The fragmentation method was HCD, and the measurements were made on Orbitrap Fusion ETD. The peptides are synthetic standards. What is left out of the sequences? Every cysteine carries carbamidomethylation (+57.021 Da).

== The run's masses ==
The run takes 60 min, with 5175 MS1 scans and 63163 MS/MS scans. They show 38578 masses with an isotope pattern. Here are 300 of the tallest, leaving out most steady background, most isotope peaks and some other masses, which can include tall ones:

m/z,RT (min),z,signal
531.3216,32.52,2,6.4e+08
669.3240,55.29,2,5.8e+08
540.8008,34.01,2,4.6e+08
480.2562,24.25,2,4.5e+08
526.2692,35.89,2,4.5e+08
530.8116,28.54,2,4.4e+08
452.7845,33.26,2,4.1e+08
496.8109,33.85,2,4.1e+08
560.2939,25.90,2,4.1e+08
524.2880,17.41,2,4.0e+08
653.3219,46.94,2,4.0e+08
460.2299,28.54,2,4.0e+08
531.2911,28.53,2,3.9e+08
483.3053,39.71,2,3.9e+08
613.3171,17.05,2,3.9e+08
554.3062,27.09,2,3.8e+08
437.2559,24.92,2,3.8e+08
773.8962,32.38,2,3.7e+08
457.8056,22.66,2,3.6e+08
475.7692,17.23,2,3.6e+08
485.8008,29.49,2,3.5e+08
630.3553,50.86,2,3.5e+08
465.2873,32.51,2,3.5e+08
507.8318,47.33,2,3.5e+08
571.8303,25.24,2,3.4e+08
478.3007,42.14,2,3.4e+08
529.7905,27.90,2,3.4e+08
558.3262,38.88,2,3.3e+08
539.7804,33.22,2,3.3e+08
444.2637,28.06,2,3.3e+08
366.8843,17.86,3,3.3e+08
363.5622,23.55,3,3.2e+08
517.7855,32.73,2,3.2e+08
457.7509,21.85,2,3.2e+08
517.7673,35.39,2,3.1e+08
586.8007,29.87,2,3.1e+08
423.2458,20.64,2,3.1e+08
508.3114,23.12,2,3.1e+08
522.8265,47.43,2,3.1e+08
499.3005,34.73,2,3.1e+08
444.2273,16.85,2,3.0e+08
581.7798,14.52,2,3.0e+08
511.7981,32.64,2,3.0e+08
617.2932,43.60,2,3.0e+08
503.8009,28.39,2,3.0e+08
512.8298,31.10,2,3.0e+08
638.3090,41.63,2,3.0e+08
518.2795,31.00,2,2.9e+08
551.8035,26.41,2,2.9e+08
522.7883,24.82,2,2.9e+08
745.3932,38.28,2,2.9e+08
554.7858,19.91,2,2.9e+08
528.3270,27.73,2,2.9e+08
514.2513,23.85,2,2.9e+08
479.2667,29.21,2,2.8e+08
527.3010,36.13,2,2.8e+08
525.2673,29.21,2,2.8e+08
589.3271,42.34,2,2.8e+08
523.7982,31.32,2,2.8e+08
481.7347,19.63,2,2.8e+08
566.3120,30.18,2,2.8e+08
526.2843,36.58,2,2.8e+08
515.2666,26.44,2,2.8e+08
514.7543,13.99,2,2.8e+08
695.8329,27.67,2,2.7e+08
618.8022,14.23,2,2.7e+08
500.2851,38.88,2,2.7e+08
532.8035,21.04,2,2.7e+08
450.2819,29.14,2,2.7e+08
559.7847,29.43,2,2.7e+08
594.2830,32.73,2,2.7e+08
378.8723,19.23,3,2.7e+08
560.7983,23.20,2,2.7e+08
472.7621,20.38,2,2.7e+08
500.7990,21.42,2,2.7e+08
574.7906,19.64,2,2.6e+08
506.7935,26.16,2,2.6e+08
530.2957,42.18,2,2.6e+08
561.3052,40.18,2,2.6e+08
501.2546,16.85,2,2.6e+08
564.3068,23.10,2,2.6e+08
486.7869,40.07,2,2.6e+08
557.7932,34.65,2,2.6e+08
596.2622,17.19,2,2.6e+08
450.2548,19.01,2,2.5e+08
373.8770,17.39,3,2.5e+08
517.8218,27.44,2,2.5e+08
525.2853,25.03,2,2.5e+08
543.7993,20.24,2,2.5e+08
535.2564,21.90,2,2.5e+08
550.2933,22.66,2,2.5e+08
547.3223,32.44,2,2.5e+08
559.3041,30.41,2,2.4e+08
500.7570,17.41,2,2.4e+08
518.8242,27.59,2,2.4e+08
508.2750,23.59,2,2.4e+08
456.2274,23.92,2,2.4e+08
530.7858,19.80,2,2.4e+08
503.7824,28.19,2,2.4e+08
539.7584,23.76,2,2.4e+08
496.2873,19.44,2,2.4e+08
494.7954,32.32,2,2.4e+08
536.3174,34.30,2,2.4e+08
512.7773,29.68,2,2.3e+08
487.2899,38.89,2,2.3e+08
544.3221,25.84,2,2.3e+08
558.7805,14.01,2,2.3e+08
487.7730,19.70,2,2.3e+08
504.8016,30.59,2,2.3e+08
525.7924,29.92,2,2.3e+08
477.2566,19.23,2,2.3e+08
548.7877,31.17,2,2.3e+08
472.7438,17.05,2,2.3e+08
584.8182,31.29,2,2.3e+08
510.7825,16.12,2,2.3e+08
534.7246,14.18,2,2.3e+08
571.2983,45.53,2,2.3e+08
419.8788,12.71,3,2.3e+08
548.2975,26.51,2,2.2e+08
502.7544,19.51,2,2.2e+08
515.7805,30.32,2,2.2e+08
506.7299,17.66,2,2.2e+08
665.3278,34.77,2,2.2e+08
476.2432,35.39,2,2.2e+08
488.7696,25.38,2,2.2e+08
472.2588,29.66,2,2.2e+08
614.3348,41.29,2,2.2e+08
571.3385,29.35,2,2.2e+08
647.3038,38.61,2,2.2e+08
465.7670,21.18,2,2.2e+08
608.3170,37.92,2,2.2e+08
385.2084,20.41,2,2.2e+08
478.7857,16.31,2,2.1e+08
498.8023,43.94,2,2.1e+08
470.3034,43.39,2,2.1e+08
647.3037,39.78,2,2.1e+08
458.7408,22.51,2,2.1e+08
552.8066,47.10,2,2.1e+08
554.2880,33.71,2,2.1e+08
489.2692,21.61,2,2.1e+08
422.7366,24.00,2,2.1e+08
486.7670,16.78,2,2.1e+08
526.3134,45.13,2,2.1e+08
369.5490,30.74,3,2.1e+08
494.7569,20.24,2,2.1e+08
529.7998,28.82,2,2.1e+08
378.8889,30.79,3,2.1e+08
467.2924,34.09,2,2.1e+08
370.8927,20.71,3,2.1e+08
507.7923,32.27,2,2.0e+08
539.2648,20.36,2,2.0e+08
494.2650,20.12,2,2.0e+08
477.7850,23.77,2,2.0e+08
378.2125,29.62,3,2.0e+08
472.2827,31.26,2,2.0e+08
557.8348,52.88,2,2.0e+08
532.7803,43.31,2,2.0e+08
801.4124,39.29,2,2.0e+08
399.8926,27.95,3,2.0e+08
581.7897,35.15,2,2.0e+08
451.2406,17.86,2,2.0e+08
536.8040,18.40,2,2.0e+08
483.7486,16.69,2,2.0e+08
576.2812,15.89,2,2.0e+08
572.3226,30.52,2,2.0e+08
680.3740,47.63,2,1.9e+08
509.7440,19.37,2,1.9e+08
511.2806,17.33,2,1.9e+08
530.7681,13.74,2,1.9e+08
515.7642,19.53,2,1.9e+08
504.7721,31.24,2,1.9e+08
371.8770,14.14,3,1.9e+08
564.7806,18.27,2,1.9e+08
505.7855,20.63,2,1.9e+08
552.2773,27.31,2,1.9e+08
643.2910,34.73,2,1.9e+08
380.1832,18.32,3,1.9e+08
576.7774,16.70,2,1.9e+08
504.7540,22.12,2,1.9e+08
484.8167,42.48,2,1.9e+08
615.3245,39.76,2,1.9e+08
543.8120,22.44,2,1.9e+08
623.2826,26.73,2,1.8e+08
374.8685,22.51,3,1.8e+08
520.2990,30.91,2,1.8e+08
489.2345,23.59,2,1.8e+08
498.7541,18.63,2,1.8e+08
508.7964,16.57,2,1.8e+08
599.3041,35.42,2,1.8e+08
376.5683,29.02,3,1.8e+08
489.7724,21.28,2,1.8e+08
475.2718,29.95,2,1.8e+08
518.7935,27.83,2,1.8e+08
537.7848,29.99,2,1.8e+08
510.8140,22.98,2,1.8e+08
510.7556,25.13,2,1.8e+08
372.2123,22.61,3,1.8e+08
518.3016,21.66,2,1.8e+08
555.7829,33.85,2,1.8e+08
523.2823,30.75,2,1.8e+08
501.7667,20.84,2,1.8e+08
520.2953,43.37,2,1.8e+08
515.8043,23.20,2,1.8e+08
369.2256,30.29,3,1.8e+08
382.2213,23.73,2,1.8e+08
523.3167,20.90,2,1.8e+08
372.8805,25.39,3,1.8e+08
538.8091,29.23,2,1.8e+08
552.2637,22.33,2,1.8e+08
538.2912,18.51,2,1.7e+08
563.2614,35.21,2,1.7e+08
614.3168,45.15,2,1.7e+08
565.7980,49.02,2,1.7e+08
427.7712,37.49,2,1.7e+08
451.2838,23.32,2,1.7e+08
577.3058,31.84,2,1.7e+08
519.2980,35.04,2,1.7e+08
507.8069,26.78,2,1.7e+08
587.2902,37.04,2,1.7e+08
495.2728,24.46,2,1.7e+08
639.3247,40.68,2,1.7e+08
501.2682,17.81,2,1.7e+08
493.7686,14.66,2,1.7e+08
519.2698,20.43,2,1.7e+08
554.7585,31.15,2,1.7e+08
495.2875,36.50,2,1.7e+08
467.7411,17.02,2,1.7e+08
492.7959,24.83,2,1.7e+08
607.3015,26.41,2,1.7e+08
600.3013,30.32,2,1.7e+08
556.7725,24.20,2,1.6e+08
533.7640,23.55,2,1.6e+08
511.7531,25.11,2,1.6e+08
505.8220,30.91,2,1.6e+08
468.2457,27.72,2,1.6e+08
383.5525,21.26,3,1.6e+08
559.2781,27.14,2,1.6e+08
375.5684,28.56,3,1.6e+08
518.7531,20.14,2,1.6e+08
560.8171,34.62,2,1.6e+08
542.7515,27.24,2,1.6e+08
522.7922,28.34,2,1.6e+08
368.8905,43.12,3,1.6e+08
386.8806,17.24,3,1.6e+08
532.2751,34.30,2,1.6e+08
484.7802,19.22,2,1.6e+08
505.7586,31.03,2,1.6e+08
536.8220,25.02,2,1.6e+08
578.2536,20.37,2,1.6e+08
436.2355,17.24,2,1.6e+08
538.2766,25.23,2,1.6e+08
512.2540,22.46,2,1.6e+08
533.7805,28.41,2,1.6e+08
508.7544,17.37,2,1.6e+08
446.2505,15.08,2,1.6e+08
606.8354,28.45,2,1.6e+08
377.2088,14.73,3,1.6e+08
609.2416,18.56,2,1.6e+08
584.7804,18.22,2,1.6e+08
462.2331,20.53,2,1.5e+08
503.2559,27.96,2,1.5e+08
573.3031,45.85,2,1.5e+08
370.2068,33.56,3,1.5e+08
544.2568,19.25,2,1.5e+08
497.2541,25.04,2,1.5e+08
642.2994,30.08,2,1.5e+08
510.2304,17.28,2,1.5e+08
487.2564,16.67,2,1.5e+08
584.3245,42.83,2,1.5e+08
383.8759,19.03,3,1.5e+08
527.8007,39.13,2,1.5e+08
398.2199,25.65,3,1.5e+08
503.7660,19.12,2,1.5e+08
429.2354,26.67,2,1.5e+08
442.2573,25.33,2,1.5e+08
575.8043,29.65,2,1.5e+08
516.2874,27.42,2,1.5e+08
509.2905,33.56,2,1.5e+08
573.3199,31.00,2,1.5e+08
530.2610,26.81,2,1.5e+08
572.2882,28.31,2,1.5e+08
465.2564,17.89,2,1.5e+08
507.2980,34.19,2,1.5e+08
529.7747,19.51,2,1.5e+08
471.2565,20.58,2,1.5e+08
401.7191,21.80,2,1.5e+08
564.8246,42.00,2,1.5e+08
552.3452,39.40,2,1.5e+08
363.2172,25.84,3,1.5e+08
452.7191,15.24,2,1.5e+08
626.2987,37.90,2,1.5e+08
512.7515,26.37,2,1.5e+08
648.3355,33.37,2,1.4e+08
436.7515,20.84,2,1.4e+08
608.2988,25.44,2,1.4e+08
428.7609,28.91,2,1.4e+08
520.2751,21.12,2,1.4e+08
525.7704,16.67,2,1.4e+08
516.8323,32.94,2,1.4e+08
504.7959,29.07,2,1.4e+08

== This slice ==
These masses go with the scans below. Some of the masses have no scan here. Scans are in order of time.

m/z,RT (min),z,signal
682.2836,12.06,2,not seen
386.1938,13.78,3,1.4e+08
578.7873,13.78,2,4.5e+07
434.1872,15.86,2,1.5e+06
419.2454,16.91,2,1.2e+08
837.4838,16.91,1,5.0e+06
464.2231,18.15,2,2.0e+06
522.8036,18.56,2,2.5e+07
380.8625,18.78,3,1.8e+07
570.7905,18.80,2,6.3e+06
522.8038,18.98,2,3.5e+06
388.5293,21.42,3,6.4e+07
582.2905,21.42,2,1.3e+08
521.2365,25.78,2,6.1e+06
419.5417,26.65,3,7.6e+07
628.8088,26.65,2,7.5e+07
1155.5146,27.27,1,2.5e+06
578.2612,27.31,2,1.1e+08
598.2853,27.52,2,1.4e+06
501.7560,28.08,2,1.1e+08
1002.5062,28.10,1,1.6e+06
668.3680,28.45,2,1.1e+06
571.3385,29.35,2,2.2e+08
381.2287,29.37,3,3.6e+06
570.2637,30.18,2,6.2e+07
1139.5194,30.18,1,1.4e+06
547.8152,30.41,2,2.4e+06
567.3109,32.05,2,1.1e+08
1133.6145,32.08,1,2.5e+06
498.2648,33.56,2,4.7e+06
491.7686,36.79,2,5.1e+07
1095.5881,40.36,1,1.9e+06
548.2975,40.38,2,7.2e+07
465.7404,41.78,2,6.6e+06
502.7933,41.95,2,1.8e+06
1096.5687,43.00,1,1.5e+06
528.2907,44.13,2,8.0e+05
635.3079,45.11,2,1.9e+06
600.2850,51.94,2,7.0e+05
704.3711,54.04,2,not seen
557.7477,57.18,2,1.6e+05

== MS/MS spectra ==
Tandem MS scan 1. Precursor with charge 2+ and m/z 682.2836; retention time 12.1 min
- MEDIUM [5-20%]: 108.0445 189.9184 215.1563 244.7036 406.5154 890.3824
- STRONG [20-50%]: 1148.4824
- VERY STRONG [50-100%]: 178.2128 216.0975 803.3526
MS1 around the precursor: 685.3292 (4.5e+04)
Labelled peaks:
y7 803.3526
y8 +S 890.3824
y10 +EE 1148.4824
b2 +SQ 216.0975
Peptide: SQEESPEGDTER
Estimated probability: 90%

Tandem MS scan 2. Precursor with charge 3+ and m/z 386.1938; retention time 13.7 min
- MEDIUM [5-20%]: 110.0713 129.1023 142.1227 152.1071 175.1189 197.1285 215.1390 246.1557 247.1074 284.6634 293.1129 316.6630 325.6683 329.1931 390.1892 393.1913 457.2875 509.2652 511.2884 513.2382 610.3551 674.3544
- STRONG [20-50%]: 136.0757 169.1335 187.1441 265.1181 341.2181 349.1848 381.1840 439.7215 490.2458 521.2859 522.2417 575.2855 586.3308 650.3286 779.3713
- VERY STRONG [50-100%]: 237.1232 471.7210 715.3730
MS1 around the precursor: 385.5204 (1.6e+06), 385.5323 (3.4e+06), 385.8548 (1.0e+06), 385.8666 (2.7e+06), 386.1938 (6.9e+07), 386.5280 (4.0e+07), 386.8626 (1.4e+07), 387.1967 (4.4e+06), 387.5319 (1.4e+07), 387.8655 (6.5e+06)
Labelled peaks:
y1 +R 175.1189
y2 +A 246.1557
y3 +M(ox) 393.1913
y4 +K 521.2859
y5 +E 650.3286
y5 2+ 325.6683
y6 +E 779.3713
y6 2+ 390.1892
y7 2+ +Y 471.7210
y8 2+ +T 522.2417
b2 +LT 215.1390
y3-CH4SO 329.1931
y4-CH4SO 457.2875
y5-CH4SO 586.3308
y5-H2O 2+ 316.6630
y6-CH4SO 715.3730
y6-H2O 2+ 381.1840
y7-CH4SO 2+ 439.7215
y8-CH4SO 2+ 490.2458
y8-H2O 2+ 513.2382
b2-H2O 197.1285
a2 187.1441
internal TY-CO 237.1232
internal TY-H2O 247.1074
internal TY 265.1181
internal YE 293.1129
immonium Y 136.0757
Peptide: LTYEEKM(ox)AR
Estimated probability: 99%

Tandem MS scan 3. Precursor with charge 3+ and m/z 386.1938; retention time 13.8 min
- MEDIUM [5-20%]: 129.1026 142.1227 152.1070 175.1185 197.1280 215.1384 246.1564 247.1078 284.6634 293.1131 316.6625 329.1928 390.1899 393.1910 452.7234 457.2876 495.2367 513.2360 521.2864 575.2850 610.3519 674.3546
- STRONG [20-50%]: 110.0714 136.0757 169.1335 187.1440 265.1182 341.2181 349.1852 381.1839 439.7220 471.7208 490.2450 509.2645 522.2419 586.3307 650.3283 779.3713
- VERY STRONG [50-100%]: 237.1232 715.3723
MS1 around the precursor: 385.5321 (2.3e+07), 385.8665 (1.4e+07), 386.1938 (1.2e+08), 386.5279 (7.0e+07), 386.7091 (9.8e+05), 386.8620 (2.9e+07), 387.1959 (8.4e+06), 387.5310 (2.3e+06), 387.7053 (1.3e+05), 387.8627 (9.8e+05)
The same precursor as scan 2 and at about the same time. Recurring here: that scan's y2, y3, y4, y5, y6, y6 2+, y7 2+ and y8 2+.
Labelled peaks:
y1 +R 175.1185
y2 +A 246.1564
y3 +M(ox) 393.1910
y4 +K 521.2864
y5 +E 650.3283
y6 +E 779.3713
y6 2+ 390.1899
y7 2+ +Y 471.7208
y8 2+ +T 522.2419
b2 +LT 215.1384
y3-CH4SO 329.1928
y4-CH4SO 457.2876
y5-CH4SO 586.3307
y5-H2O 2+ 316.6625
y6-CH4SO 715.3723
y6-H2O 2+ 381.1839
y7-CH4SO 2+ 439.7220
y8-CH4SO 2+ 490.2450
y8-H2O 2+ 513.2360
b2-H2O 197.1280
a2 187.1440
immonium Y 136.0757
Peptide: LTYEEKM(ox)AR
Estimated probability: 99%

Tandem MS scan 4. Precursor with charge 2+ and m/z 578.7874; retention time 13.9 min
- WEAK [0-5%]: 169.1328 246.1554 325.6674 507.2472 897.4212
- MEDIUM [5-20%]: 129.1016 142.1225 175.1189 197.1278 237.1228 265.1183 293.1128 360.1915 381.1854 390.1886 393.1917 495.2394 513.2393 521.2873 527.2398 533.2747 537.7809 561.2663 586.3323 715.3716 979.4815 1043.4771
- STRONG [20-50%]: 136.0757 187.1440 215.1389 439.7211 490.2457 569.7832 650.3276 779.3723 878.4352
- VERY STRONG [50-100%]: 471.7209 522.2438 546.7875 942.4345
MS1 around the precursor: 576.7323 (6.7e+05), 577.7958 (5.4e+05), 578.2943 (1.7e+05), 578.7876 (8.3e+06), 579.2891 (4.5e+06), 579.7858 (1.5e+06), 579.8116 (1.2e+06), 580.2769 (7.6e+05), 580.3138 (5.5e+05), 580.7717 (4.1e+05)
Same neutral mass as scan 2, at another charge and at about the same time. The peaks in common include that scan's y3, y4, y5, y5 2+, y6, y6 2+, y7 2+ and y8 2+.
Labelled peaks:
y1 +R 175.1189
y2 +A 246.1554
y3 +M(ox) 393.1917
y4 +K 521.2873
y5 +E 650.3276
y5 2+ 325.6674
y6 +E 779.3723
y6 2+ 390.1886
y7 +Y 942.4345
y7 2+ 471.7209
y8 +T 1043.4771
y8 2+ 522.2438
b2 +LT 215.1389
b4 +YE 507.2472
y5-CH4SO 586.3323
y6-CH4SO 715.3716
y6-H2O 2+ 381.1854
y7-CH4SO 878.4352
y7-CH4SO 2+ 439.7211
y8-CH4SO 979.4815
y8-CH4SO 2+ 490.2457
y8-H2O 2+ 513.2393
b2-H2O 197.1278
b3-H2O 360.1915
a2 187.1440
parent-CH4SO 2+ 546.7875
parent-H2O 2+ 569.7832
internal TY-CO 237.1228
internal TY 265.1183
internal YE 293.1128
immonium Y 136.0757
Peptide: LTYEEKM(ox)AR
Estimated probability: 99%

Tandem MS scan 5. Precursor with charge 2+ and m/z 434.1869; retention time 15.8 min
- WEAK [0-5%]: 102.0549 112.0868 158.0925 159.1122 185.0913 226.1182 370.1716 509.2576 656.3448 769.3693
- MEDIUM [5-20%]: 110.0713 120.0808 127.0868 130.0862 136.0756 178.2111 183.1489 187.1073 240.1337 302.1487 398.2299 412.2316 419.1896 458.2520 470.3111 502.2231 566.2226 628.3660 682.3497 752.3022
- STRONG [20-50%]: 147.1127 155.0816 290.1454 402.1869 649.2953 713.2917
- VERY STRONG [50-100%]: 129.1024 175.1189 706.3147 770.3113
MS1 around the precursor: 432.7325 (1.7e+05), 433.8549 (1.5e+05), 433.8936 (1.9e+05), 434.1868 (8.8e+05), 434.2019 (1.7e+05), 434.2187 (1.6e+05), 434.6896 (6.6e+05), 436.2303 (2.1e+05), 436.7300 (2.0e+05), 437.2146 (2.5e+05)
Labelled peaks:
y1 +R 175.1189
y2 +D 290.1454
y3 +E 419.1896
y4 +M(ox) 566.2226
y5 +F 713.2917
y6 +G 770.3113
b2 +PG 155.0816
b3 +F 302.1487
y1-NH3 158.0925
y4-CH4SO 502.2231
y5-CH4SO 649.2953
y6-CH4SO 706.3147
y6-H2O 752.3022
a2 127.0868
parent-CH4SO 2+ 402.1869
immonium E 102.0549
immonium R-NH3 112.0868
immonium F 120.0808
Peptide: PGFM(ox)EDR
Estimated probability: 99%

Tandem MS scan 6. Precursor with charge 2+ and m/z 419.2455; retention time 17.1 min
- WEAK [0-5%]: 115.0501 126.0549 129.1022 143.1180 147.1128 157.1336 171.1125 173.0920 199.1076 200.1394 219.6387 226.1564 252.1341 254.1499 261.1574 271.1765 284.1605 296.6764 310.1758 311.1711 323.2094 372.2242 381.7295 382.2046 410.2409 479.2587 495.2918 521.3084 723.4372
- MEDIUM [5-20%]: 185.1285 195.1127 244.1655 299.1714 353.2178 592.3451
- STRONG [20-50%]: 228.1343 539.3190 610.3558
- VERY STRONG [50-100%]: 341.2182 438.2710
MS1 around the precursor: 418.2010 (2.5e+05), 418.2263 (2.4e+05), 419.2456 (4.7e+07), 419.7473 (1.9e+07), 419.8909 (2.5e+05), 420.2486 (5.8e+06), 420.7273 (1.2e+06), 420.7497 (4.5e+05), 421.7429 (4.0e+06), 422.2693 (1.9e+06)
Labelled peaks:
y1 +K 147.1128
y2 +P 244.1655
y3 +P 341.2182
y4 +P 438.2710
y4 2+ 219.6387
y5 +T 539.3190
y6 +A 610.3558
y7 +L 723.4372
b2 +GG 115.0501
b3 +L 228.1343
b4 +A 299.1714
y1-H2O 129.1022
y2-H2O 226.1564
y3-H2O 323.2094
y5-H2O 521.3084
y5-H2O 2+ 261.1574
y6-H2O 592.3451
y6-H2O 2+ 296.6764
y7-H2O 2+ 353.2178
y8-H2O 2+ 381.7295
b5-H2O 382.2046
b6-H2O 479.2587
a3 200.1394
a4 271.1765
parent-H2O 2+ 410.2409
internal GL-CO 143.1180
internal LA-CO 157.1336
internal GL 171.1125
internal AT 173.0920
internal LA 185.1285
internal PP 195.1127
internal TP 199.1076
Peptide: GGLATPPPK
Estimated probability: 99%

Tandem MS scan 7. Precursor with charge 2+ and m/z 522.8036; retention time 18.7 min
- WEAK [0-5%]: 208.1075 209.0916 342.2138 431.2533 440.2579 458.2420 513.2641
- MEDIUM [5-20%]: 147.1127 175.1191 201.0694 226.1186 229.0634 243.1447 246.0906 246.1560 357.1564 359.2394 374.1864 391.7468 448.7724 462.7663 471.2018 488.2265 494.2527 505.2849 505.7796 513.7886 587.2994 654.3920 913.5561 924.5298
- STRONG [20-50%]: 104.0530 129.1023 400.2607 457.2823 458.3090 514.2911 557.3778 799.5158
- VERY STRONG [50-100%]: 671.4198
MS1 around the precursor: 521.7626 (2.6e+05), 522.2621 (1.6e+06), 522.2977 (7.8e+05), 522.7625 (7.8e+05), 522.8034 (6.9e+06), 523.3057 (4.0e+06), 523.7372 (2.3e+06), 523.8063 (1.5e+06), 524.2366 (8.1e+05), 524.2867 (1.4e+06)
Labelled peaks:
y1 +R 175.1191
y2 +A 246.1560
y3 +L 359.2394
y4 +V 458.3090
y5 +V 557.3778
y6 +N 671.4198
y7 +K 799.5158
y7 2+ 400.2607
y8 +N 913.5561
y8 2+ 457.2823
b2 +MN 246.0906
b3 +K 374.1864
b4 +N 488.2265
b5 +V 587.2994
y3-NH3 342.2138
y6-NH3 654.3920
y7-NH3 2+ 391.7468
y8-NH3 2+ 448.7724
b2-NH3 229.0634
b3-NH3 357.1564
b4-NH3 471.2018
parent-NH3 2+ 514.2911
internal NK 243.1447
immonium M 104.0530
Peptide: MNKNVVLAR
Estimated probability: 99%

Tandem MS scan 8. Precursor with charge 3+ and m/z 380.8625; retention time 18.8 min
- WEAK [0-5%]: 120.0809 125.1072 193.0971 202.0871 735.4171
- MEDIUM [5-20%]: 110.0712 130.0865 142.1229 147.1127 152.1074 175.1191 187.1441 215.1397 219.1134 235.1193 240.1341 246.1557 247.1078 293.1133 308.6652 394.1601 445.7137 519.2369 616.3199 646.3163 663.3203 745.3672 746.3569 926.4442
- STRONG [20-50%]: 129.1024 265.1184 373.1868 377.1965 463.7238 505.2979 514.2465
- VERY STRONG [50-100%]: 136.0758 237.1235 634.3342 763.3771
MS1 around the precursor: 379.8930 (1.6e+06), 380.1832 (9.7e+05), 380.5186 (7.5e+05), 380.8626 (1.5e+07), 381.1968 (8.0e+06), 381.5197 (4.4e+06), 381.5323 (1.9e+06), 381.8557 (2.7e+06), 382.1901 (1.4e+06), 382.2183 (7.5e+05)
Relative to scan 2, the neutral mass is about 15.99 Da lighter. Shared peaks include that scan's b2, y1 and y2. Shifted by that mass, divided by the ion's charge: scan 2's y3 to 377.1965, y5 to 634.3342, y6 to 763.3771, y7 2+ to 463.7238, y8 2+ to 514.2465.
Labelled peaks:
y1 +R 175.1191
y2 +A 246.1557
y3 +M 377.1965
y5 +EK 634.3342
y6 +E 763.3771
y7 +Y 926.4442
y7 2+ 463.7238
y8 2+ +T 514.2465
b2 +LT 215.1397
y5-H2O 616.3199
y5-H2O 2+ 308.6652
y6-H2O 745.3672
y6-H2O 2+ 373.1868
a2 187.1441
internal TY-CO 237.1235
internal TY-H2O 247.1078
internal TY 265.1184
internal YE 293.1133
internal TYE 394.1601
immonium Y 136.0758
Peptide: LTYEEKMAR
Estimated probability: 99%

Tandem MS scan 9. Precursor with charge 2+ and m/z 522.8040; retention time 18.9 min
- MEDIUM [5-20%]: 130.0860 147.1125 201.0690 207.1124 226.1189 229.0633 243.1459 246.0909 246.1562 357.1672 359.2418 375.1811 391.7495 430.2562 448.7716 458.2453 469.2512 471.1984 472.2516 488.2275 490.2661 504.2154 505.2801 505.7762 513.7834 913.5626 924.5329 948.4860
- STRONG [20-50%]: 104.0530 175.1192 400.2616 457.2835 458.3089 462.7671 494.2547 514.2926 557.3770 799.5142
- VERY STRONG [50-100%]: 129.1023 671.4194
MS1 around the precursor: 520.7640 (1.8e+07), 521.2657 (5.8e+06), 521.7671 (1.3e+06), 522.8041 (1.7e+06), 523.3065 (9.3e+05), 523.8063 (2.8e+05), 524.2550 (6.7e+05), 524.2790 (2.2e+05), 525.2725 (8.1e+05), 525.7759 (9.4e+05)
The same precursor as scan 7 and at about the same time. Recurring here: scan 7's y3, y4, y5, y6, y7, y7 2+, y8 and y8 2+.
Labelled peaks:
y1 +R 175.1192
y2 +A 246.1562
y3 +L 359.2418
y4 +V 458.3089
y5 +V 557.3770
y6 +N 671.4194
y7 +K 799.5142
y7 2+ 400.2616
y8 +N 913.5626
y8 2+ 457.2835
b2 +MN 246.0909
b4 +KN 488.2275
y7-NH3 2+ 391.7495
y8-NH3 2+ 448.7716
b2-NH3 229.0633
b4-NH3 471.1984
parent-NH3 2+ 514.2926
internal NK 243.1459
immonium M 104.0530
Peptide: MNKNVVLAR
Estimated probability: 99%

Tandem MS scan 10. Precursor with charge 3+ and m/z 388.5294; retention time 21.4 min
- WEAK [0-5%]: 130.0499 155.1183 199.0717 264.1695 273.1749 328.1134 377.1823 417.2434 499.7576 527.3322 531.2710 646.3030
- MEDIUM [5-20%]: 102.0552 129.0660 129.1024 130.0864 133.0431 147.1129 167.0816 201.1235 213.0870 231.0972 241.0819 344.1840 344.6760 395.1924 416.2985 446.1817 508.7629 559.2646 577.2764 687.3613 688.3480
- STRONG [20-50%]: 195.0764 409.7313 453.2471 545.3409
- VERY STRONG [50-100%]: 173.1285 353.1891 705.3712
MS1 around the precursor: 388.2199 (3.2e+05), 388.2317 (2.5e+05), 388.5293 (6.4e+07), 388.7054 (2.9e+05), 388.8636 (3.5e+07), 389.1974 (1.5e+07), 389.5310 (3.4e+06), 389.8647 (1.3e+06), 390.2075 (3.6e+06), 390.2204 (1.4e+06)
Labelled peaks:
y1 +K 147.1129
y3 +RL 416.2985
y4 +E 545.3409
y4 2+ 273.1749
y5 +C 705.3712
y5 2+ 353.1891
y6 2+ +I 409.7313
y7 2+ +S 453.2471
y1-H2O 129.1024
y1-NH3 130.0864
y4-H2O 527.3322
y4-H2O 2+ 264.1695
y5-H2O 687.3613
y5-NH3 688.3480
y5-H2O 2+ 344.1840
y5-NH3 2+ 344.6760
y8-H2O 2+ 508.7629
b2-H2O 241.0819
b3-H2O 328.1134
a1 102.0552
a2 231.0972
internal SI-CO 173.1285
internal SI 201.1235
internal CER 446.1817
internal ICER 559.2646
immonium C(cam) 133.0431
Peptide: EESICERLK
Estimated probability: 99%

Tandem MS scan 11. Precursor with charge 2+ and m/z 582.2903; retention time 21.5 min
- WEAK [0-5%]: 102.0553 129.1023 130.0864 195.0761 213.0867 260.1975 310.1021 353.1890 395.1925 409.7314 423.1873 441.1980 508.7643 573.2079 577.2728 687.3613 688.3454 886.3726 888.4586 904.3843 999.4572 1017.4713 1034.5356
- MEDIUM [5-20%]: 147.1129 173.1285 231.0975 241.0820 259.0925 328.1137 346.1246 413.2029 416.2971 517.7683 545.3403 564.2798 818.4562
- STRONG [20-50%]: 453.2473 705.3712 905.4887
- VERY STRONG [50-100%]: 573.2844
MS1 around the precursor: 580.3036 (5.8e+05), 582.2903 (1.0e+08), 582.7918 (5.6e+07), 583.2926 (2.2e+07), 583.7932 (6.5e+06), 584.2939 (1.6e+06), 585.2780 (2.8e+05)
The same neutral mass as scan 10, in a different charge state and at about the same time. Shared peaks include that scan's y1, y3, y4, y5, y5 2+, y6 2+ and y7 2+.
Labelled peaks:
y1 +K 147.1129
y2 +L 260.1975
y3 +R 416.2971
y4 +E 545.3403
y5 +C 705.3712
y5 2+ 353.1890
y6 +I 818.4562
y6 2+ 409.7314
y7 +S 905.4887
y7 2+ 453.2473
y8 +E 1034.5356
y8 2+ 517.7683
b2 +EE 259.0925
b3 +S 346.1246
b7 904.3843
b8 +L 1017.4713
y1-H2O 129.1023
y1-NH3 130.0864
y5-H2O 687.3613
y5-NH3 688.3454
y7-NH3 888.4586
y8-H2O 2+ 508.7643
b2-H2O 241.0820
b3-H2O 328.1137
b4-H2O 441.1980
b7-H2O 886.3726
b8-H2O 999.4572
a1 102.0553
a2 231.0975
parent-H2O 2+ 573.2844
Peptide: EESICERLK
Estimated probability: 99%

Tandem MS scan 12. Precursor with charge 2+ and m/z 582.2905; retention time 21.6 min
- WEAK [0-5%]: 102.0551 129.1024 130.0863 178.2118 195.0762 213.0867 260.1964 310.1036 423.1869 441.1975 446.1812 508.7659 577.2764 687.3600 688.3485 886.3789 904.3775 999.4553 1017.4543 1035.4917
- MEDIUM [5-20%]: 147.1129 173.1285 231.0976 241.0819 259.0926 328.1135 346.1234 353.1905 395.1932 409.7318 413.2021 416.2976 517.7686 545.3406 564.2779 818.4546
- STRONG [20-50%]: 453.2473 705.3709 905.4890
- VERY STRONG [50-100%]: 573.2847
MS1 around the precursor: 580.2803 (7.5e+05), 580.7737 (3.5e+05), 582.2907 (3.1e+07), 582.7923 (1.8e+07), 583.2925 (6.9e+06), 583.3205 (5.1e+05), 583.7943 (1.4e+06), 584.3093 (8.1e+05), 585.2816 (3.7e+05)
Same neutral mass as scan 10, in a different charge state and at about the same time. Shared peaks include scan 10's y1, y3, y4, y5, y5 2+, y6 2+ and y7 2+.
Labelled peaks:
y1 +K 147.1129
y2 +L 260.1964
y3 +R 416.2976
y4 +E 545.3406
y5 +C 705.3709
y5 2+ 353.1905
y6 +I 818.4546
y6 2+ 409.7318
y7 +S 905.4890
y7 2+ 453.2473
y8 2+ +E 517.7686
b2 +EE 259.0926
b3 +S 346.1234
b7 904.3775
y1-H2O 129.1024
y1-NH3 130.0863
y5-H2O 687.3600
y5-NH3 688.3485
y8-H2O 2+ 508.7659
b2-H2O 241.0819
b3-H2O 328.1135
b4-H2O 441.1975
b7-H2O 886.3789
b8-H2O 999.4553
a1 102.0551
a2 231.0976
parent-H2O 2+ 573.2847
internal CER 446.1812
Peptide: EESICERLK
Estimated probability: 99%

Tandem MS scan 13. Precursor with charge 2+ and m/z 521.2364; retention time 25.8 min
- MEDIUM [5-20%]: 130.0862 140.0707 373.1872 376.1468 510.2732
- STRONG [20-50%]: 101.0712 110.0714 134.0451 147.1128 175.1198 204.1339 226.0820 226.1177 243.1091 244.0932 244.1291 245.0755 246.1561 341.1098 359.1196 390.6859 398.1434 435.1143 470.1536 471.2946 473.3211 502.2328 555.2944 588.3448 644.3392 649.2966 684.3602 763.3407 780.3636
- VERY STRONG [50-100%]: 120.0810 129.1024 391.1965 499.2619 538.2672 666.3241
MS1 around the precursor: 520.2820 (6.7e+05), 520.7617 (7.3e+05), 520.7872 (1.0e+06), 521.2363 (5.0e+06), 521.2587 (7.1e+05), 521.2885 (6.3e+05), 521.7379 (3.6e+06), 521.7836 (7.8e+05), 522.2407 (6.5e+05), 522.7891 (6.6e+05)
Labelled peaks:
y1 +D 134.0451
y3 +NQ 376.1468
b2 +KD 244.1291
b3 +F 391.1965
b4 +F 538.2672
b5 +Q 666.3241
b6 +N 780.3636
b6 2+ 390.6859
y2-H2O 244.0932
y2-NH3 245.0755
y3-NH3 359.1196
b2-H2O 226.1177
b3-H2O 373.1872
b5-NH3 649.2966
b6-NH3 763.3407
a4 510.2732
internal QN 243.1091
immonium Q 101.0712
immonium F 120.0810
Peptide: KDFFQNQD
Estimated probability: 99%

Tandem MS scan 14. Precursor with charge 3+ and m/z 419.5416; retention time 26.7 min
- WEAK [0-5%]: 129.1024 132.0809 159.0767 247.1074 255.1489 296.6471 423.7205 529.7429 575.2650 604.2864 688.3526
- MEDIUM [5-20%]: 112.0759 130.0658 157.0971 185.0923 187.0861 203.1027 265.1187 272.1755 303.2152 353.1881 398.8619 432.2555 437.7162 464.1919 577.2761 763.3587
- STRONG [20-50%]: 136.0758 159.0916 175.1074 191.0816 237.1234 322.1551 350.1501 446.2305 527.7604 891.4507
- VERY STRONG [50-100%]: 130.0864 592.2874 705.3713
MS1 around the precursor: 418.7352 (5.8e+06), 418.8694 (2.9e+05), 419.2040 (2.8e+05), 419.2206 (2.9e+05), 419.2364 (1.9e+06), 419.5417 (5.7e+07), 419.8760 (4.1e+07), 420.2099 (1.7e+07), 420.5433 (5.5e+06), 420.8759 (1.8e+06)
Labelled peaks:
y2 +RK 303.2152
y3 +E 432.2555
y4 +C 592.2874
y4 2+ 296.6471
y5 +I 705.3713
y5 2+ 353.1881
y6 +W 891.4507
y6 2+ 446.2305
y7 2+ +Y 527.7604
b2 +TT 203.1027
y1-H2O 129.1024
y1-NH3 130.0864
y4-NH3 575.2650
y6-NH3 2+ 437.7162
b2-H2O 185.0923
a2 175.1074
internal TY-CO 237.1234
internal TY-H2O 247.1074
internal TY 265.1187
internal YW-CO 322.1551
internal YW 350.1501
immonium Y 136.0758
immonium W 159.0916
Peptide: TTYWICERK
Estimated probability: 99%

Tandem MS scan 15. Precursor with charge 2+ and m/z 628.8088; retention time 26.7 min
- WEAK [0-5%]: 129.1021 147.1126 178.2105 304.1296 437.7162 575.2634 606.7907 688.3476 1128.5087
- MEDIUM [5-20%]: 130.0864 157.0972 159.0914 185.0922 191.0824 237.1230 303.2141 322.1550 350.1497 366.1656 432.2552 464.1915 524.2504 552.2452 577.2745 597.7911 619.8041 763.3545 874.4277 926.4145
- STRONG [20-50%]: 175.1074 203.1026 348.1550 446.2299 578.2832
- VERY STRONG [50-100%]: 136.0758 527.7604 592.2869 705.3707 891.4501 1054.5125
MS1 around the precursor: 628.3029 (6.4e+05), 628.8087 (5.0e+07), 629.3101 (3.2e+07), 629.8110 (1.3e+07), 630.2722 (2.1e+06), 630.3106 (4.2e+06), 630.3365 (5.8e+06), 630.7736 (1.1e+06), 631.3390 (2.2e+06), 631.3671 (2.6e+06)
Same neutral mass as scan 14, in a different charge state and at about the same time. Recurring here: that scan's b2, y2, y3, y4, y5, y6, y6 2+ and y7 2+.
Labelled peaks:
y1 +K 147.1126
y2 +R 303.2141
y3 +E 432.2552
y4 +C 592.2869
y5 +I 705.3707
y6 +W 891.4501
y6 2+ 446.2299
y7 +Y 1054.5125
y7 2+ 527.7604
y8 2+ +T 578.2832
b2 +TT 203.1026
b3 +Y 366.1656
b4 +W 552.2452
y1-H2O 129.1021
y1-NH3 130.0864
y4-NH3 575.2634
y5-NH3 688.3476
y6-NH3 874.4277
y6-NH3 2+ 437.7162
b2-H2O 185.0922
b3-H2O 348.1550
a2 175.1074
a4 524.2504
parent-H2O 2+ 619.8041
internal YW-CO 322.1550
internal YW 350.1497
immonium Y 136.0758
immonium W 159.0914
Peptide: TTYWICERK
Estimated probability: 99%

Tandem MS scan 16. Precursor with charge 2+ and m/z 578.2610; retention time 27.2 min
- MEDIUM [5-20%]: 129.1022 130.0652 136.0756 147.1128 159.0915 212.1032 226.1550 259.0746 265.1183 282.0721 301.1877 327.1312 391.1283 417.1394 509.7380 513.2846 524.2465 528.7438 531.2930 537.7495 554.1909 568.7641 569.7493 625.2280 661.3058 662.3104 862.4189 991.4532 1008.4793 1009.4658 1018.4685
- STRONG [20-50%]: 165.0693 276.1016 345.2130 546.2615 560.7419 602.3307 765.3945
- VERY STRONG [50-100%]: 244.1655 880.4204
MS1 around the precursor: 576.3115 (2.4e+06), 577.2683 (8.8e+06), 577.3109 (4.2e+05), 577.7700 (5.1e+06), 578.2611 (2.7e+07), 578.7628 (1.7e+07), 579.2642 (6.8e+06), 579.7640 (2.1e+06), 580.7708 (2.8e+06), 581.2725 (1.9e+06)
Labelled peaks:
y1 +K 147.1128
y2 +P 244.1655
y3 +T 345.2130
y4 +W 531.2930
y5 +A 602.3307
y6 +Y 765.3945
y7 +D 880.4204
y8 +Q 1008.4793
b2 +M(ox)Q 276.1016
b3 +D 391.1283
b4 +Y 554.1909
b5 +A 625.2280
y1-H2O 129.1022
y2-H2O 226.1550
y4-H2O 513.2846
y8-NH3 991.4532
b2-CH4SO 212.1032
b2-NH3 259.0746
b3-CH4SO 327.1312
parent-CH4SO 2+ 546.2615
parent-NH3 2+ 569.7493
immonium Y 136.0756
immonium W 159.0915
y8 M+1 1009.4658
Peptide: M(ox)QDYAWTPK
Estimated probability: 99%

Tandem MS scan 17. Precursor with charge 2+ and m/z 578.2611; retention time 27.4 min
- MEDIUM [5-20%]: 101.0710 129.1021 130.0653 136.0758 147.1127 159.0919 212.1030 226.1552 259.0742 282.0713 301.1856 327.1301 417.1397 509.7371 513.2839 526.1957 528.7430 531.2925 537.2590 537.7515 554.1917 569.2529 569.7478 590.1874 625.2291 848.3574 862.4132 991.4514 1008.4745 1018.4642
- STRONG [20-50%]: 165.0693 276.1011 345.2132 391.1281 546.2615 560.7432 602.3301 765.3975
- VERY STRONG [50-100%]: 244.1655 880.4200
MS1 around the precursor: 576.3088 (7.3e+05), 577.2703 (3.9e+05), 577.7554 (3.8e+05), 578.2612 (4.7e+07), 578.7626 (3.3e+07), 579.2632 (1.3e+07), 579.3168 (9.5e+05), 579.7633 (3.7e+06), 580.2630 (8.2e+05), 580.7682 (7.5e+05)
The same precursor as scan 16 and at about the same time. Shared peaks include scan 16's y1, y2, y3, y4, y5, y6, y7 and y8.
Labelled peaks:
y1 +K 147.1127
y2 +P 244.1655
y3 +T 345.2132
y4 +W 531.2925
y5 +A 602.3301
y6 +Y 765.3975
y7 +D 880.4200
y8 +Q 1008.4745
b2 +M(ox)Q 276.1011
b3 +D 391.1281
b4 +Y 554.1917
b5 +A 625.2291
y1-H2O 129.1021
y2-H2O 226.1552
y4-H2O 513.2839
y7-H2O 862.4132
y8-NH3 991.4514
b2-CH4SO 212.1030
b2-NH3 259.0742
b3-CH4SO 327.1301
b7-CH4SO 848.3574
a4 526.1957
parent-CH4SO 2+ 546.2615
parent-H2O 2+ 569.2529
parent-NH3 2+ 569.7478
immonium Q 101.0710
immonium Y 136.0758
immonium W 159.0919
Peptide: M(ox)QDYAWTPK
Estimated probability: 99%

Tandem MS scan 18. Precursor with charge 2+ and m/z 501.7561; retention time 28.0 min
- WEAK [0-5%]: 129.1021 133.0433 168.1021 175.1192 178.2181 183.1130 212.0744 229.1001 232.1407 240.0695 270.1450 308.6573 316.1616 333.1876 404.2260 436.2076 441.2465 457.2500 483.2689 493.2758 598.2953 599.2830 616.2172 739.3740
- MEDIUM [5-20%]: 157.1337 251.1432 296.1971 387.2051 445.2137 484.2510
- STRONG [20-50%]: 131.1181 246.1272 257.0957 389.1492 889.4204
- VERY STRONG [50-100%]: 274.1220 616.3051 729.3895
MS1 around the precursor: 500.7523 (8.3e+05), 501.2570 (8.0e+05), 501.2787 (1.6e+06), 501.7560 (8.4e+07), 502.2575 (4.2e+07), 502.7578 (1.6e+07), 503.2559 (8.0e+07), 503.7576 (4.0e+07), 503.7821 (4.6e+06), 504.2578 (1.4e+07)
Labelled peaks:
y1 +R 175.1192
y2 +G 232.1407
y3 +T 333.1876
y4 +A 404.2260
y5 2+ +P 251.1432
y6 +D 616.3051
y6 2+ 308.6573
y7 +L 729.3895
y8 +C 889.4204
y8 2+ 445.2137
b2 +LC 274.1220
b3 +L 387.2051
b5 +DP 599.2830
y3-NH3 316.1616
y5-H2O 483.2689
y5-NH3 484.2510
y6-H2O 598.2953
y8-H2O 2+ 436.2076
a2 246.1272
internal PAT 270.1450
internal CLD 389.1492
immonium C(cam) 133.0433
Peptide: LCLDPATGR
Estimated probability: 99%

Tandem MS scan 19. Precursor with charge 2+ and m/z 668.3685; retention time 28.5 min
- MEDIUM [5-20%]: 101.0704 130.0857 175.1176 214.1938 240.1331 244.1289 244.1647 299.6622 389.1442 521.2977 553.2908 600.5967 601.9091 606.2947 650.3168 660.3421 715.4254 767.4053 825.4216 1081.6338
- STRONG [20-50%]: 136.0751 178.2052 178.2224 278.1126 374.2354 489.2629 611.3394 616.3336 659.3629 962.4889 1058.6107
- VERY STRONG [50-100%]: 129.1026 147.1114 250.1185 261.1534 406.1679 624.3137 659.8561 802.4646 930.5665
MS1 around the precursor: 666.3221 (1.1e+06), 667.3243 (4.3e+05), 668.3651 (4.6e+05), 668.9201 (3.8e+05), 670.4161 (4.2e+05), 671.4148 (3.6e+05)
Labelled peaks:
y1 +K 147.1114
y2 +N 261.1534
y3 +L 374.2354
y4 +D 489.2629
y6 +LI 715.4254
y7 +S 802.4646
y9 +QK 1058.6107
y10 2+ +Y 611.3394
b2 +NY 278.1126
b3 +Q 406.1679
b8 962.4889
y1-H2O 129.1026
y1-NH3 130.0857
y2-NH3 244.1289
y9-NH3 2+ 521.2977
b3-NH3 389.1442
a2 250.1185
parent-H2O 2+ 659.3629
parent-NH3 2+ 659.8561
immonium Q 101.0704
immonium Y 136.0751
Peptide: NYQKSLIDLNK
Estimated probability: 99%

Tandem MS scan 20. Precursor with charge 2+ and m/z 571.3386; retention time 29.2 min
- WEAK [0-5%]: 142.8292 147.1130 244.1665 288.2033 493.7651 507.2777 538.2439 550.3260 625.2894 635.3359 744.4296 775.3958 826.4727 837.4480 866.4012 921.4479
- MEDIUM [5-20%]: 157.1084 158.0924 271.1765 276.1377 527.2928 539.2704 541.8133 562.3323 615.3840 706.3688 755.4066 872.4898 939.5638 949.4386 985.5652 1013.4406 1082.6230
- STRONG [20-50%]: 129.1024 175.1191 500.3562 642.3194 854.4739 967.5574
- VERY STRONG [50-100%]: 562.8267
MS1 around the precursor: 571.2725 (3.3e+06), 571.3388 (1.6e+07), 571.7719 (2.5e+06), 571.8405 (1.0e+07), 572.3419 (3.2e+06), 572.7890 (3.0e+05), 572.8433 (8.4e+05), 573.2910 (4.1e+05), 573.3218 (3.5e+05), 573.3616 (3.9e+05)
Labelled peaks:
y1 +R 175.1191
y2 +L 288.2033
y4 +LV 500.3562
y5 +D 615.3840
y6 +E 744.4296
y7 +Q 872.4898
y8 +L 985.5652
b4 527.2928
b5 +D 642.3194
b6 +L 755.4066
b7 +V 854.4739
b8 +L 967.5574
y1-H2O 157.1084
y1-NH3 158.0924
y2-NH3 271.1765
b5-NH3 625.2894
b7-NH3 837.4480
a7 826.4727
a8 939.5638
parent-H2O 2+ 562.3323
parent-NH3 2+ 562.8267
Peptide: RLQEDLVLR
Estimated probability: 99%

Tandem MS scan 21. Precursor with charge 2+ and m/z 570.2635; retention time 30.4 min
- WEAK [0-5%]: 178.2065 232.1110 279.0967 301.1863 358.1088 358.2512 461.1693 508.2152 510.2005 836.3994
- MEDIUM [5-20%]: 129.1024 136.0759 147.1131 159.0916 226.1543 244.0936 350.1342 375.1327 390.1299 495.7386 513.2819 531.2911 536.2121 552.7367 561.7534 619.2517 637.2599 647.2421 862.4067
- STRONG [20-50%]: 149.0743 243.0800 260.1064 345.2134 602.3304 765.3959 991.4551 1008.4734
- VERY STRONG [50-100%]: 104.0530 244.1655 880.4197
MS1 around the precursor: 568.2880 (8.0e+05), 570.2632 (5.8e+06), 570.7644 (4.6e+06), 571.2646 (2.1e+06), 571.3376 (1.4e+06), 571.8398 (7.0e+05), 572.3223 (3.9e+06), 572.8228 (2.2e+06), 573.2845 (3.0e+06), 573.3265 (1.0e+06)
Against scan 16, this peptide measures about 15.99 Da lighter. The peaks in common include scan 16's y1, y2, y3, y4, y5, y6, y7 and y8. Shifted by that mass: scan 16's b2 to 260.1064, b3 to 375.1327.
Labelled peaks:
y1 +K 147.1131
y2 +P 244.1655
y3 +T 345.2134
y4 +W 531.2911
y5 +A 602.3304
y6 +Y 765.3959
y7 +D 880.4197
y8 +Q 1008.4734
b2 +MQ 260.1064
b3 +D 375.1327
y1-H2O 129.1024
y2-H2O 226.1543
y4-H2O 513.2819
y7-H2O 862.4067
y8-NH3 991.4551
y8-H2O 2+ 495.7386
b2-NH3 243.0800
b3-NH3 358.1088
a2 232.1110
parent-NH3 2+ 561.7534
internal QD 244.0936
internal DY 279.0967
internal DYA 350.1342
internal DYAW 536.2121
immonium M 104.0530
immonium Y 136.0759
immonium W 159.0916
Peptide: MQDYAWTPK
Estimated probability: 99%

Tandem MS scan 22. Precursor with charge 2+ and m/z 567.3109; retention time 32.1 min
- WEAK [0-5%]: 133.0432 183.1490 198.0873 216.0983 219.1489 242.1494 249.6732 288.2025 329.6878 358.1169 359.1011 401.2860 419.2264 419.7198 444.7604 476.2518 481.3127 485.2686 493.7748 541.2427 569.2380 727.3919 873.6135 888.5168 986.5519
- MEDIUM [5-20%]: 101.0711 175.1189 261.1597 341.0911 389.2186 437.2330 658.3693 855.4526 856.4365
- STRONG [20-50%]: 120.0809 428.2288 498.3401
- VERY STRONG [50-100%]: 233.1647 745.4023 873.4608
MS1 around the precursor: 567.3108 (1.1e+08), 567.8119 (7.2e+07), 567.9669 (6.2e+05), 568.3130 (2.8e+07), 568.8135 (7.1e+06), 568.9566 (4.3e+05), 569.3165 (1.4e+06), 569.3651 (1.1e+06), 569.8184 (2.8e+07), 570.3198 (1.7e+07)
Labelled peaks:
y1 +R 175.1189
y2 +I 288.2025
y3 +I 401.2860
y4 +P 498.3401
y4 2+ 249.6732
y5 +C 658.3693
y5 2+ 329.6878
y6 +S 745.4023
y7 +Q 873.4608
y7 2+ 437.2330
y8 +I 986.5519
y8 2+ 493.7748
b2 +FI 261.1597
b3 +Q 389.2186
b4 +S 476.2518
y4-NH3 481.3127
y6-H2O 727.3919
y7-H2O 855.4526
y7-NH3 856.4365
y7-H2O 2+ 428.2288
a2 233.1647
internal QS-H2O 198.0873
internal QS 216.0983
internal IQ 242.1494
immonium Q 101.0711
immonium F 120.0809
immonium C(cam) 133.0432
Peptide: FIQSCPIIR
Estimated probability: 99%

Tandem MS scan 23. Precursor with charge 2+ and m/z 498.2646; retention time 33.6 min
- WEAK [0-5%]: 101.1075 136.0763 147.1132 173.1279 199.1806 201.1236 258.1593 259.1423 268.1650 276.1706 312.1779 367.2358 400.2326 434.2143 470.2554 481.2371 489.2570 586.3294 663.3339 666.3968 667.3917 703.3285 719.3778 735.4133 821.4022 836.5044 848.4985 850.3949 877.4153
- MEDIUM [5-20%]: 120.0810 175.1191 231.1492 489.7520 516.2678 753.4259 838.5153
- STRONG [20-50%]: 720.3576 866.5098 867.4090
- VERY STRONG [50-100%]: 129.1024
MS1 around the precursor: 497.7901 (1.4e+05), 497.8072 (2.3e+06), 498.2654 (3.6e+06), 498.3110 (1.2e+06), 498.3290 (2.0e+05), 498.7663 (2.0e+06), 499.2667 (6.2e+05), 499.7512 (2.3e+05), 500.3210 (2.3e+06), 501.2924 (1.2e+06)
Labelled peaks:
y1 +R 175.1191
y2 +H 312.1779
y4 +GF 516.2678
y5 +F 663.3339
y6 +G 720.3576
y7 2+ +F 434.2143
b2 +KF 276.1706
b7 821.4022
y6-NH3 703.3285
y7-NH3 850.3949
b2-H2O 258.1593
b2-NH3 259.1423
a1 101.1075
parent-H2O 2+ 489.2570
parent-NH3 2+ 489.7520
immonium F 120.0810
Peptide: KFGFGFHR
Estimated probability: 99%

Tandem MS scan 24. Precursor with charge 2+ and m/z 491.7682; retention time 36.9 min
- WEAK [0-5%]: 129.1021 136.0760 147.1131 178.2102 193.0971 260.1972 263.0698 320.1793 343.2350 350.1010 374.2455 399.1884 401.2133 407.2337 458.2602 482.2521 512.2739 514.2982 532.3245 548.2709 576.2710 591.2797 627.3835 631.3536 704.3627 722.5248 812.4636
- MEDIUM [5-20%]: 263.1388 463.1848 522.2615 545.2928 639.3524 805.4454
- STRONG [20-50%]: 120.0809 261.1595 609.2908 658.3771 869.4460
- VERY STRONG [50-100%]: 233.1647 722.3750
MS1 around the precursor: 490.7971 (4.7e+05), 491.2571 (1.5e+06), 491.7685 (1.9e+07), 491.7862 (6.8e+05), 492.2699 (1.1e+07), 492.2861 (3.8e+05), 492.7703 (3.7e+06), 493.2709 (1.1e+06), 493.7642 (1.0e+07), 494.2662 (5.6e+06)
Labelled peaks:
y1 +K 147.1131
y2 +I 260.1972
y3 +M(ox) 407.2337
y4 +D 522.2615
y5 +S 609.2908
y6 +L 722.3750
y7 +F 869.4460
b2 +LF 261.1595
b3 +L 374.2455
y1-H2O 129.1021
y3-CH4SO 343.2350
y4-CH4SO 458.2602
y5-CH4SO 545.2928
y5-H2O 591.2797
y6-CH4SO 658.3771
y6-H2O 704.3627
y7-CH4SO 805.4454
a2 233.1647
internal DM(ox) 263.0698
internal SDM(ox) 350.1010
internal LSDM(ox) 463.1848
immonium F 120.0809
Peptide: LFLSDM(ox)IK
Estimated probability: 99%

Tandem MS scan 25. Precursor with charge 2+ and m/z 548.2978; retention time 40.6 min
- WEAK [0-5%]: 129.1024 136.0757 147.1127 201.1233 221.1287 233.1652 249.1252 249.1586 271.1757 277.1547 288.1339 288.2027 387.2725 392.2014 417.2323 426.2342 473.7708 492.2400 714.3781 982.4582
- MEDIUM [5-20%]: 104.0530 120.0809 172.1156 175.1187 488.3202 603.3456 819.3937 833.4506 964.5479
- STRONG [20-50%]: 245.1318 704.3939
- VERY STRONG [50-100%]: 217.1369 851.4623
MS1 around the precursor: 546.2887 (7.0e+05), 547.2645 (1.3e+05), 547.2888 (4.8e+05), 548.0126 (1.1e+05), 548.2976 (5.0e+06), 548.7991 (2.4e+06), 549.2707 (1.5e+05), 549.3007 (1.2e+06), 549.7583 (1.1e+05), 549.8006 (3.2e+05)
Labelled peaks:
y1 +R 175.1187
y2 +I 288.2027
y3 +V 387.2725
y4 +T 488.3202
y5 +D 603.3456
y6 +T 704.3939
y7 +F 851.4623
y7 2+ 426.2342
y8 +I 964.5479
b2 +MI 245.1318
b3 +F 392.2014
y2-NH3 271.1757
y7-H2O 833.4506
y7-H2O 2+ 417.2323
y8-H2O 2+ 473.7708
a2 217.1369
internal TV 201.1233
internal FT-CO 221.1287
internal FT 249.1252
immonium M 104.0530
immonium F 120.0809
Peptide: MIFTDTVIR
Estimated probability: 99%

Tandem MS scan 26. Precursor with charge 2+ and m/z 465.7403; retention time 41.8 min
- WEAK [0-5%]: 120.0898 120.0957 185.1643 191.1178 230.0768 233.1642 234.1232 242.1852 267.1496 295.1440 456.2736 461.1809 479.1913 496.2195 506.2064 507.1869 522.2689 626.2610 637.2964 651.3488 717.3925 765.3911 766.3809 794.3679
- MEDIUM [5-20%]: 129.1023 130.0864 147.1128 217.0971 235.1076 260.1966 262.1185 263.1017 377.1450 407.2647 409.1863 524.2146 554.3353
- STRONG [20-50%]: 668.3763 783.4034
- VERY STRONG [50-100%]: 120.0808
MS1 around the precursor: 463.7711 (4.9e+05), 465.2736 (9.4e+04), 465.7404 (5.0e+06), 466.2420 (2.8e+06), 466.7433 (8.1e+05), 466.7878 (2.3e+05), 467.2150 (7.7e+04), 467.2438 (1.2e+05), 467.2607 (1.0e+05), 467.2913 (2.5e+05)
Labelled peaks:
y1 +K 147.1128
y2 +I 260.1966
y3 +F 407.2647
y4 +F 554.3353
y5 +N 668.3763
y6 +D 783.4034
b2 +FD 263.1017
b3 +N 377.1450
b4 +F 524.2146
y1-H2O 129.1023
y1-NH3 130.0864
y2-H2O 242.1852
y5-NH3 651.3488
y6-H2O 765.3911
b4-H2O 506.2064
b4-NH3 507.1869
a2 235.1076
a4 496.2195
internal DN 230.0768
internal NF-CO 234.1232
internal NF 262.1185
internal FF-CO 267.1496
internal FF 295.1440
internal NFF 409.1863
internal NFFI 522.2689
immonium F 120.0808
Peptide: FDNFFIK
Estimated probability: 99%

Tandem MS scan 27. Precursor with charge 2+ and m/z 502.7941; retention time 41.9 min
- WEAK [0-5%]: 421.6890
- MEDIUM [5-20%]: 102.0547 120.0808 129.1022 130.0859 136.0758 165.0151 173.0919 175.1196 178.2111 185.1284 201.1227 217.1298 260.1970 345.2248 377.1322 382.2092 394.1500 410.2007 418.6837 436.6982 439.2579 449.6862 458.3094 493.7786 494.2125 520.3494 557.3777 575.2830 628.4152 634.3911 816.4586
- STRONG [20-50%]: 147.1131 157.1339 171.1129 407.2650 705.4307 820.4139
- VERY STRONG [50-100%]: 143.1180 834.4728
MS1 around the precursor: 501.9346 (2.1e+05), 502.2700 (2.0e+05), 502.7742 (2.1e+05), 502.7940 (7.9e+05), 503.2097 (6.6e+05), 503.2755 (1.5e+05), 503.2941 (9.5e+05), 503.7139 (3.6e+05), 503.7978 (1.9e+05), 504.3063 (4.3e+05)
Labelled peaks:
y1 +K 147.1131
y2 +L 260.1970
y3 +F 407.2650
y4 +I 520.3494
y5 +N 634.3911
y6 +A 705.4307
y7 +E 834.4728
b2 +GL 171.1129
y1-H2O 129.1022
y1-NH3 130.0859
y7-H2O 816.4586
a2 143.1180
immonium E 102.0547
immonium F 120.0808
Peptide: GLEANIFLK
Estimated probability: 98%

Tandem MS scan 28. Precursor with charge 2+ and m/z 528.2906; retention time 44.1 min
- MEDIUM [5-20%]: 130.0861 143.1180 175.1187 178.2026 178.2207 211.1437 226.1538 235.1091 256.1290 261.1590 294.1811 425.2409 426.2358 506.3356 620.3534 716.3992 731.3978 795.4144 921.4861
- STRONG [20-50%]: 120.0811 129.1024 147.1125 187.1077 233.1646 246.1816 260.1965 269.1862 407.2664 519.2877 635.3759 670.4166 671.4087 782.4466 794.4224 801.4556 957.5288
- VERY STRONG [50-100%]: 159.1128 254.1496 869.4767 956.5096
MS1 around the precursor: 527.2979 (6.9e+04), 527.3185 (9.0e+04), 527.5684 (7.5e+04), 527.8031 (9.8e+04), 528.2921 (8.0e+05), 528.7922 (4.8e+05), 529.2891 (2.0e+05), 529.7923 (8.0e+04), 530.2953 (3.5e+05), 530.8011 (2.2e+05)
Labelled peaks:
y1 +K 147.1125
y2 +L 260.1965
y3 +F 407.2664
y4 +V 506.3356
y5 +E 635.3759
y6 +F 782.4466
y7 +S 869.4767
y8 +S 956.5096
b2 +VS 187.1077
y1-H2O 129.1024
y1-NH3 130.0861
y7-H2O 2+ 426.2358
b3-H2O 256.1290
a2 159.1128
parent-H2O 2+ 519.2877
internal FL-CO 233.1646
internal SF 235.1091
internal FL 261.1590
immonium F 120.0811
y8 M+1 957.5288
Peptide: VSSFEVFLK
Estimated probability: 98%

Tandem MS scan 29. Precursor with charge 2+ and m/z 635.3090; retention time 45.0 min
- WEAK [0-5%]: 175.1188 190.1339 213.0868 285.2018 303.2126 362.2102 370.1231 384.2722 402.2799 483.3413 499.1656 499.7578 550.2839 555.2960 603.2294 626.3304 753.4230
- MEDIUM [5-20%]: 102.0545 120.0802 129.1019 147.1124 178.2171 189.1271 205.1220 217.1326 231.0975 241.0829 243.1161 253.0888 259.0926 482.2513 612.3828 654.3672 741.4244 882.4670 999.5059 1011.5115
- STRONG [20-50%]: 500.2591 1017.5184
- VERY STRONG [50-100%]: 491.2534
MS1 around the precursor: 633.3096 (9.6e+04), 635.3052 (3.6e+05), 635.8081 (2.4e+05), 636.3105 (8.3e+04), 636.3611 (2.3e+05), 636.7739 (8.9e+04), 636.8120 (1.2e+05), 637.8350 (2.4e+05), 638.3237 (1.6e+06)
Labelled peaks: nothing assigned
Peptide: none found

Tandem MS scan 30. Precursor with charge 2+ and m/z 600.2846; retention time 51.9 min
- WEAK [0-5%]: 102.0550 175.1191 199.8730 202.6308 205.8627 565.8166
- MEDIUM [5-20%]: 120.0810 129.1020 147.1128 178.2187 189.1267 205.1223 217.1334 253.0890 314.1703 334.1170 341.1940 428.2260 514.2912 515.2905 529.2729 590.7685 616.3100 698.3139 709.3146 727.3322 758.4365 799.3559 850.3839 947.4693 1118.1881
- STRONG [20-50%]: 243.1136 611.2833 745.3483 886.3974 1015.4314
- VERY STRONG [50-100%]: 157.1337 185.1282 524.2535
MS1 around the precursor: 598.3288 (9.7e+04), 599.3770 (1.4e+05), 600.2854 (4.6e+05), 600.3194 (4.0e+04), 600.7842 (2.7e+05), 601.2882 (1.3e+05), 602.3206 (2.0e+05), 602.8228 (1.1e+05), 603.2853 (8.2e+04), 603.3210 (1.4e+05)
Labelled peaks: nothing assigned
Peptide: no reliable match

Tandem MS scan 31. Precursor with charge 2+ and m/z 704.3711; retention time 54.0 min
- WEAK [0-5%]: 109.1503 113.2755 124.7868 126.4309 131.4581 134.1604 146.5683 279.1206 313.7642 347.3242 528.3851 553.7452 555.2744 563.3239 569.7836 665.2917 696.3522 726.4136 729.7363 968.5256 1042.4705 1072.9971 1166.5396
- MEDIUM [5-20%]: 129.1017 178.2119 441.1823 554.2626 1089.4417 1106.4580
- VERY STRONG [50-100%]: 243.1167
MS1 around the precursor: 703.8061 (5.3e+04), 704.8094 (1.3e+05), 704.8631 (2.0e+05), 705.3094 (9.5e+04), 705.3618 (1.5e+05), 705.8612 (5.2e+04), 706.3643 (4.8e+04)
Labelled peaks: nothing assigned
Peptide: unknown

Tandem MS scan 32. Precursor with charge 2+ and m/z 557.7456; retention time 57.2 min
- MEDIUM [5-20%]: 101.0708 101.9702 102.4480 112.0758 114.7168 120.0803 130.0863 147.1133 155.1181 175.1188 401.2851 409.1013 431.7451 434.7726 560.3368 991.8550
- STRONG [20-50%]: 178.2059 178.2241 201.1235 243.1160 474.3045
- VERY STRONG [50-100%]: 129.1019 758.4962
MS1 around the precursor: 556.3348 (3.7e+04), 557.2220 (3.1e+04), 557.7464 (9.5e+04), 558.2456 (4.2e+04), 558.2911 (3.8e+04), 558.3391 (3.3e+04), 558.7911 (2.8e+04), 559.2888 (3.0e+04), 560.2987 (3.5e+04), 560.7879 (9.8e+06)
Labelled peaks: nothing assigned
Peptide: none found

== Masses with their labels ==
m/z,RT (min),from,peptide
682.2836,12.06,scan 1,SQEESPEGDTER
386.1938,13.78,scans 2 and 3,LTYEEKM(ox)AR
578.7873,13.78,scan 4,LTYEEKM(ox)AR
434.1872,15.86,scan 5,PGFM(ox)EDR
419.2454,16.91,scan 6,GGLATPPPK
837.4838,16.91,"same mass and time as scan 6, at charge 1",GGLATPPPK
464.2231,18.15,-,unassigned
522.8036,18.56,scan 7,MNKNVVLAR
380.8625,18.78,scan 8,LTYEEKMAR
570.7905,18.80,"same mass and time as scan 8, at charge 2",LTYEEKMAR
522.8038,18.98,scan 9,MNKNVVLAR
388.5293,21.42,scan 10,EESICERLK
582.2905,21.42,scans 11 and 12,EESICERLK
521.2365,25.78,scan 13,KDFFQNQD
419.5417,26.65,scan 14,TTYWICERK
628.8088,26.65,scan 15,TTYWICERK
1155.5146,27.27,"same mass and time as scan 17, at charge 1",M(ox)QDYAWTPK
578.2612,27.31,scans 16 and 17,M(ox)QDYAWTPK
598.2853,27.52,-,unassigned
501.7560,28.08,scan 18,LCLDPATGR
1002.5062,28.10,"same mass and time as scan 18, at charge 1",LCLDPATGR
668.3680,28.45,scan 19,NYQKSLIDLNK
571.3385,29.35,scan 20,RLQEDLVLR
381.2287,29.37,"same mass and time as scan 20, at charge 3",RLQEDLVLR
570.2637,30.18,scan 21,MQDYAWTPK
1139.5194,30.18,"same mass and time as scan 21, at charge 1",MQDYAWTPK
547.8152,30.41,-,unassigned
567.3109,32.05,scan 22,FIQSCPIIR
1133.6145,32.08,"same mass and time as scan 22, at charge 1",FIQSCPIIR
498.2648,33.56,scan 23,KFGFGFHR
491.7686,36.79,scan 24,LFLSDM(ox)IK
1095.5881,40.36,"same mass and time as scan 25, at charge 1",MIFTDTVIR
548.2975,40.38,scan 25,MIFTDTVIR
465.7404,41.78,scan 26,FDNFFIK
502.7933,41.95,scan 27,GLEANIFLK
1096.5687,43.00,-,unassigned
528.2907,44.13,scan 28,VSSFEVFLK
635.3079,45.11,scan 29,unassigned
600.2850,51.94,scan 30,unassigned
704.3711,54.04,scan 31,unassigned
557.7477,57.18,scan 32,unassigned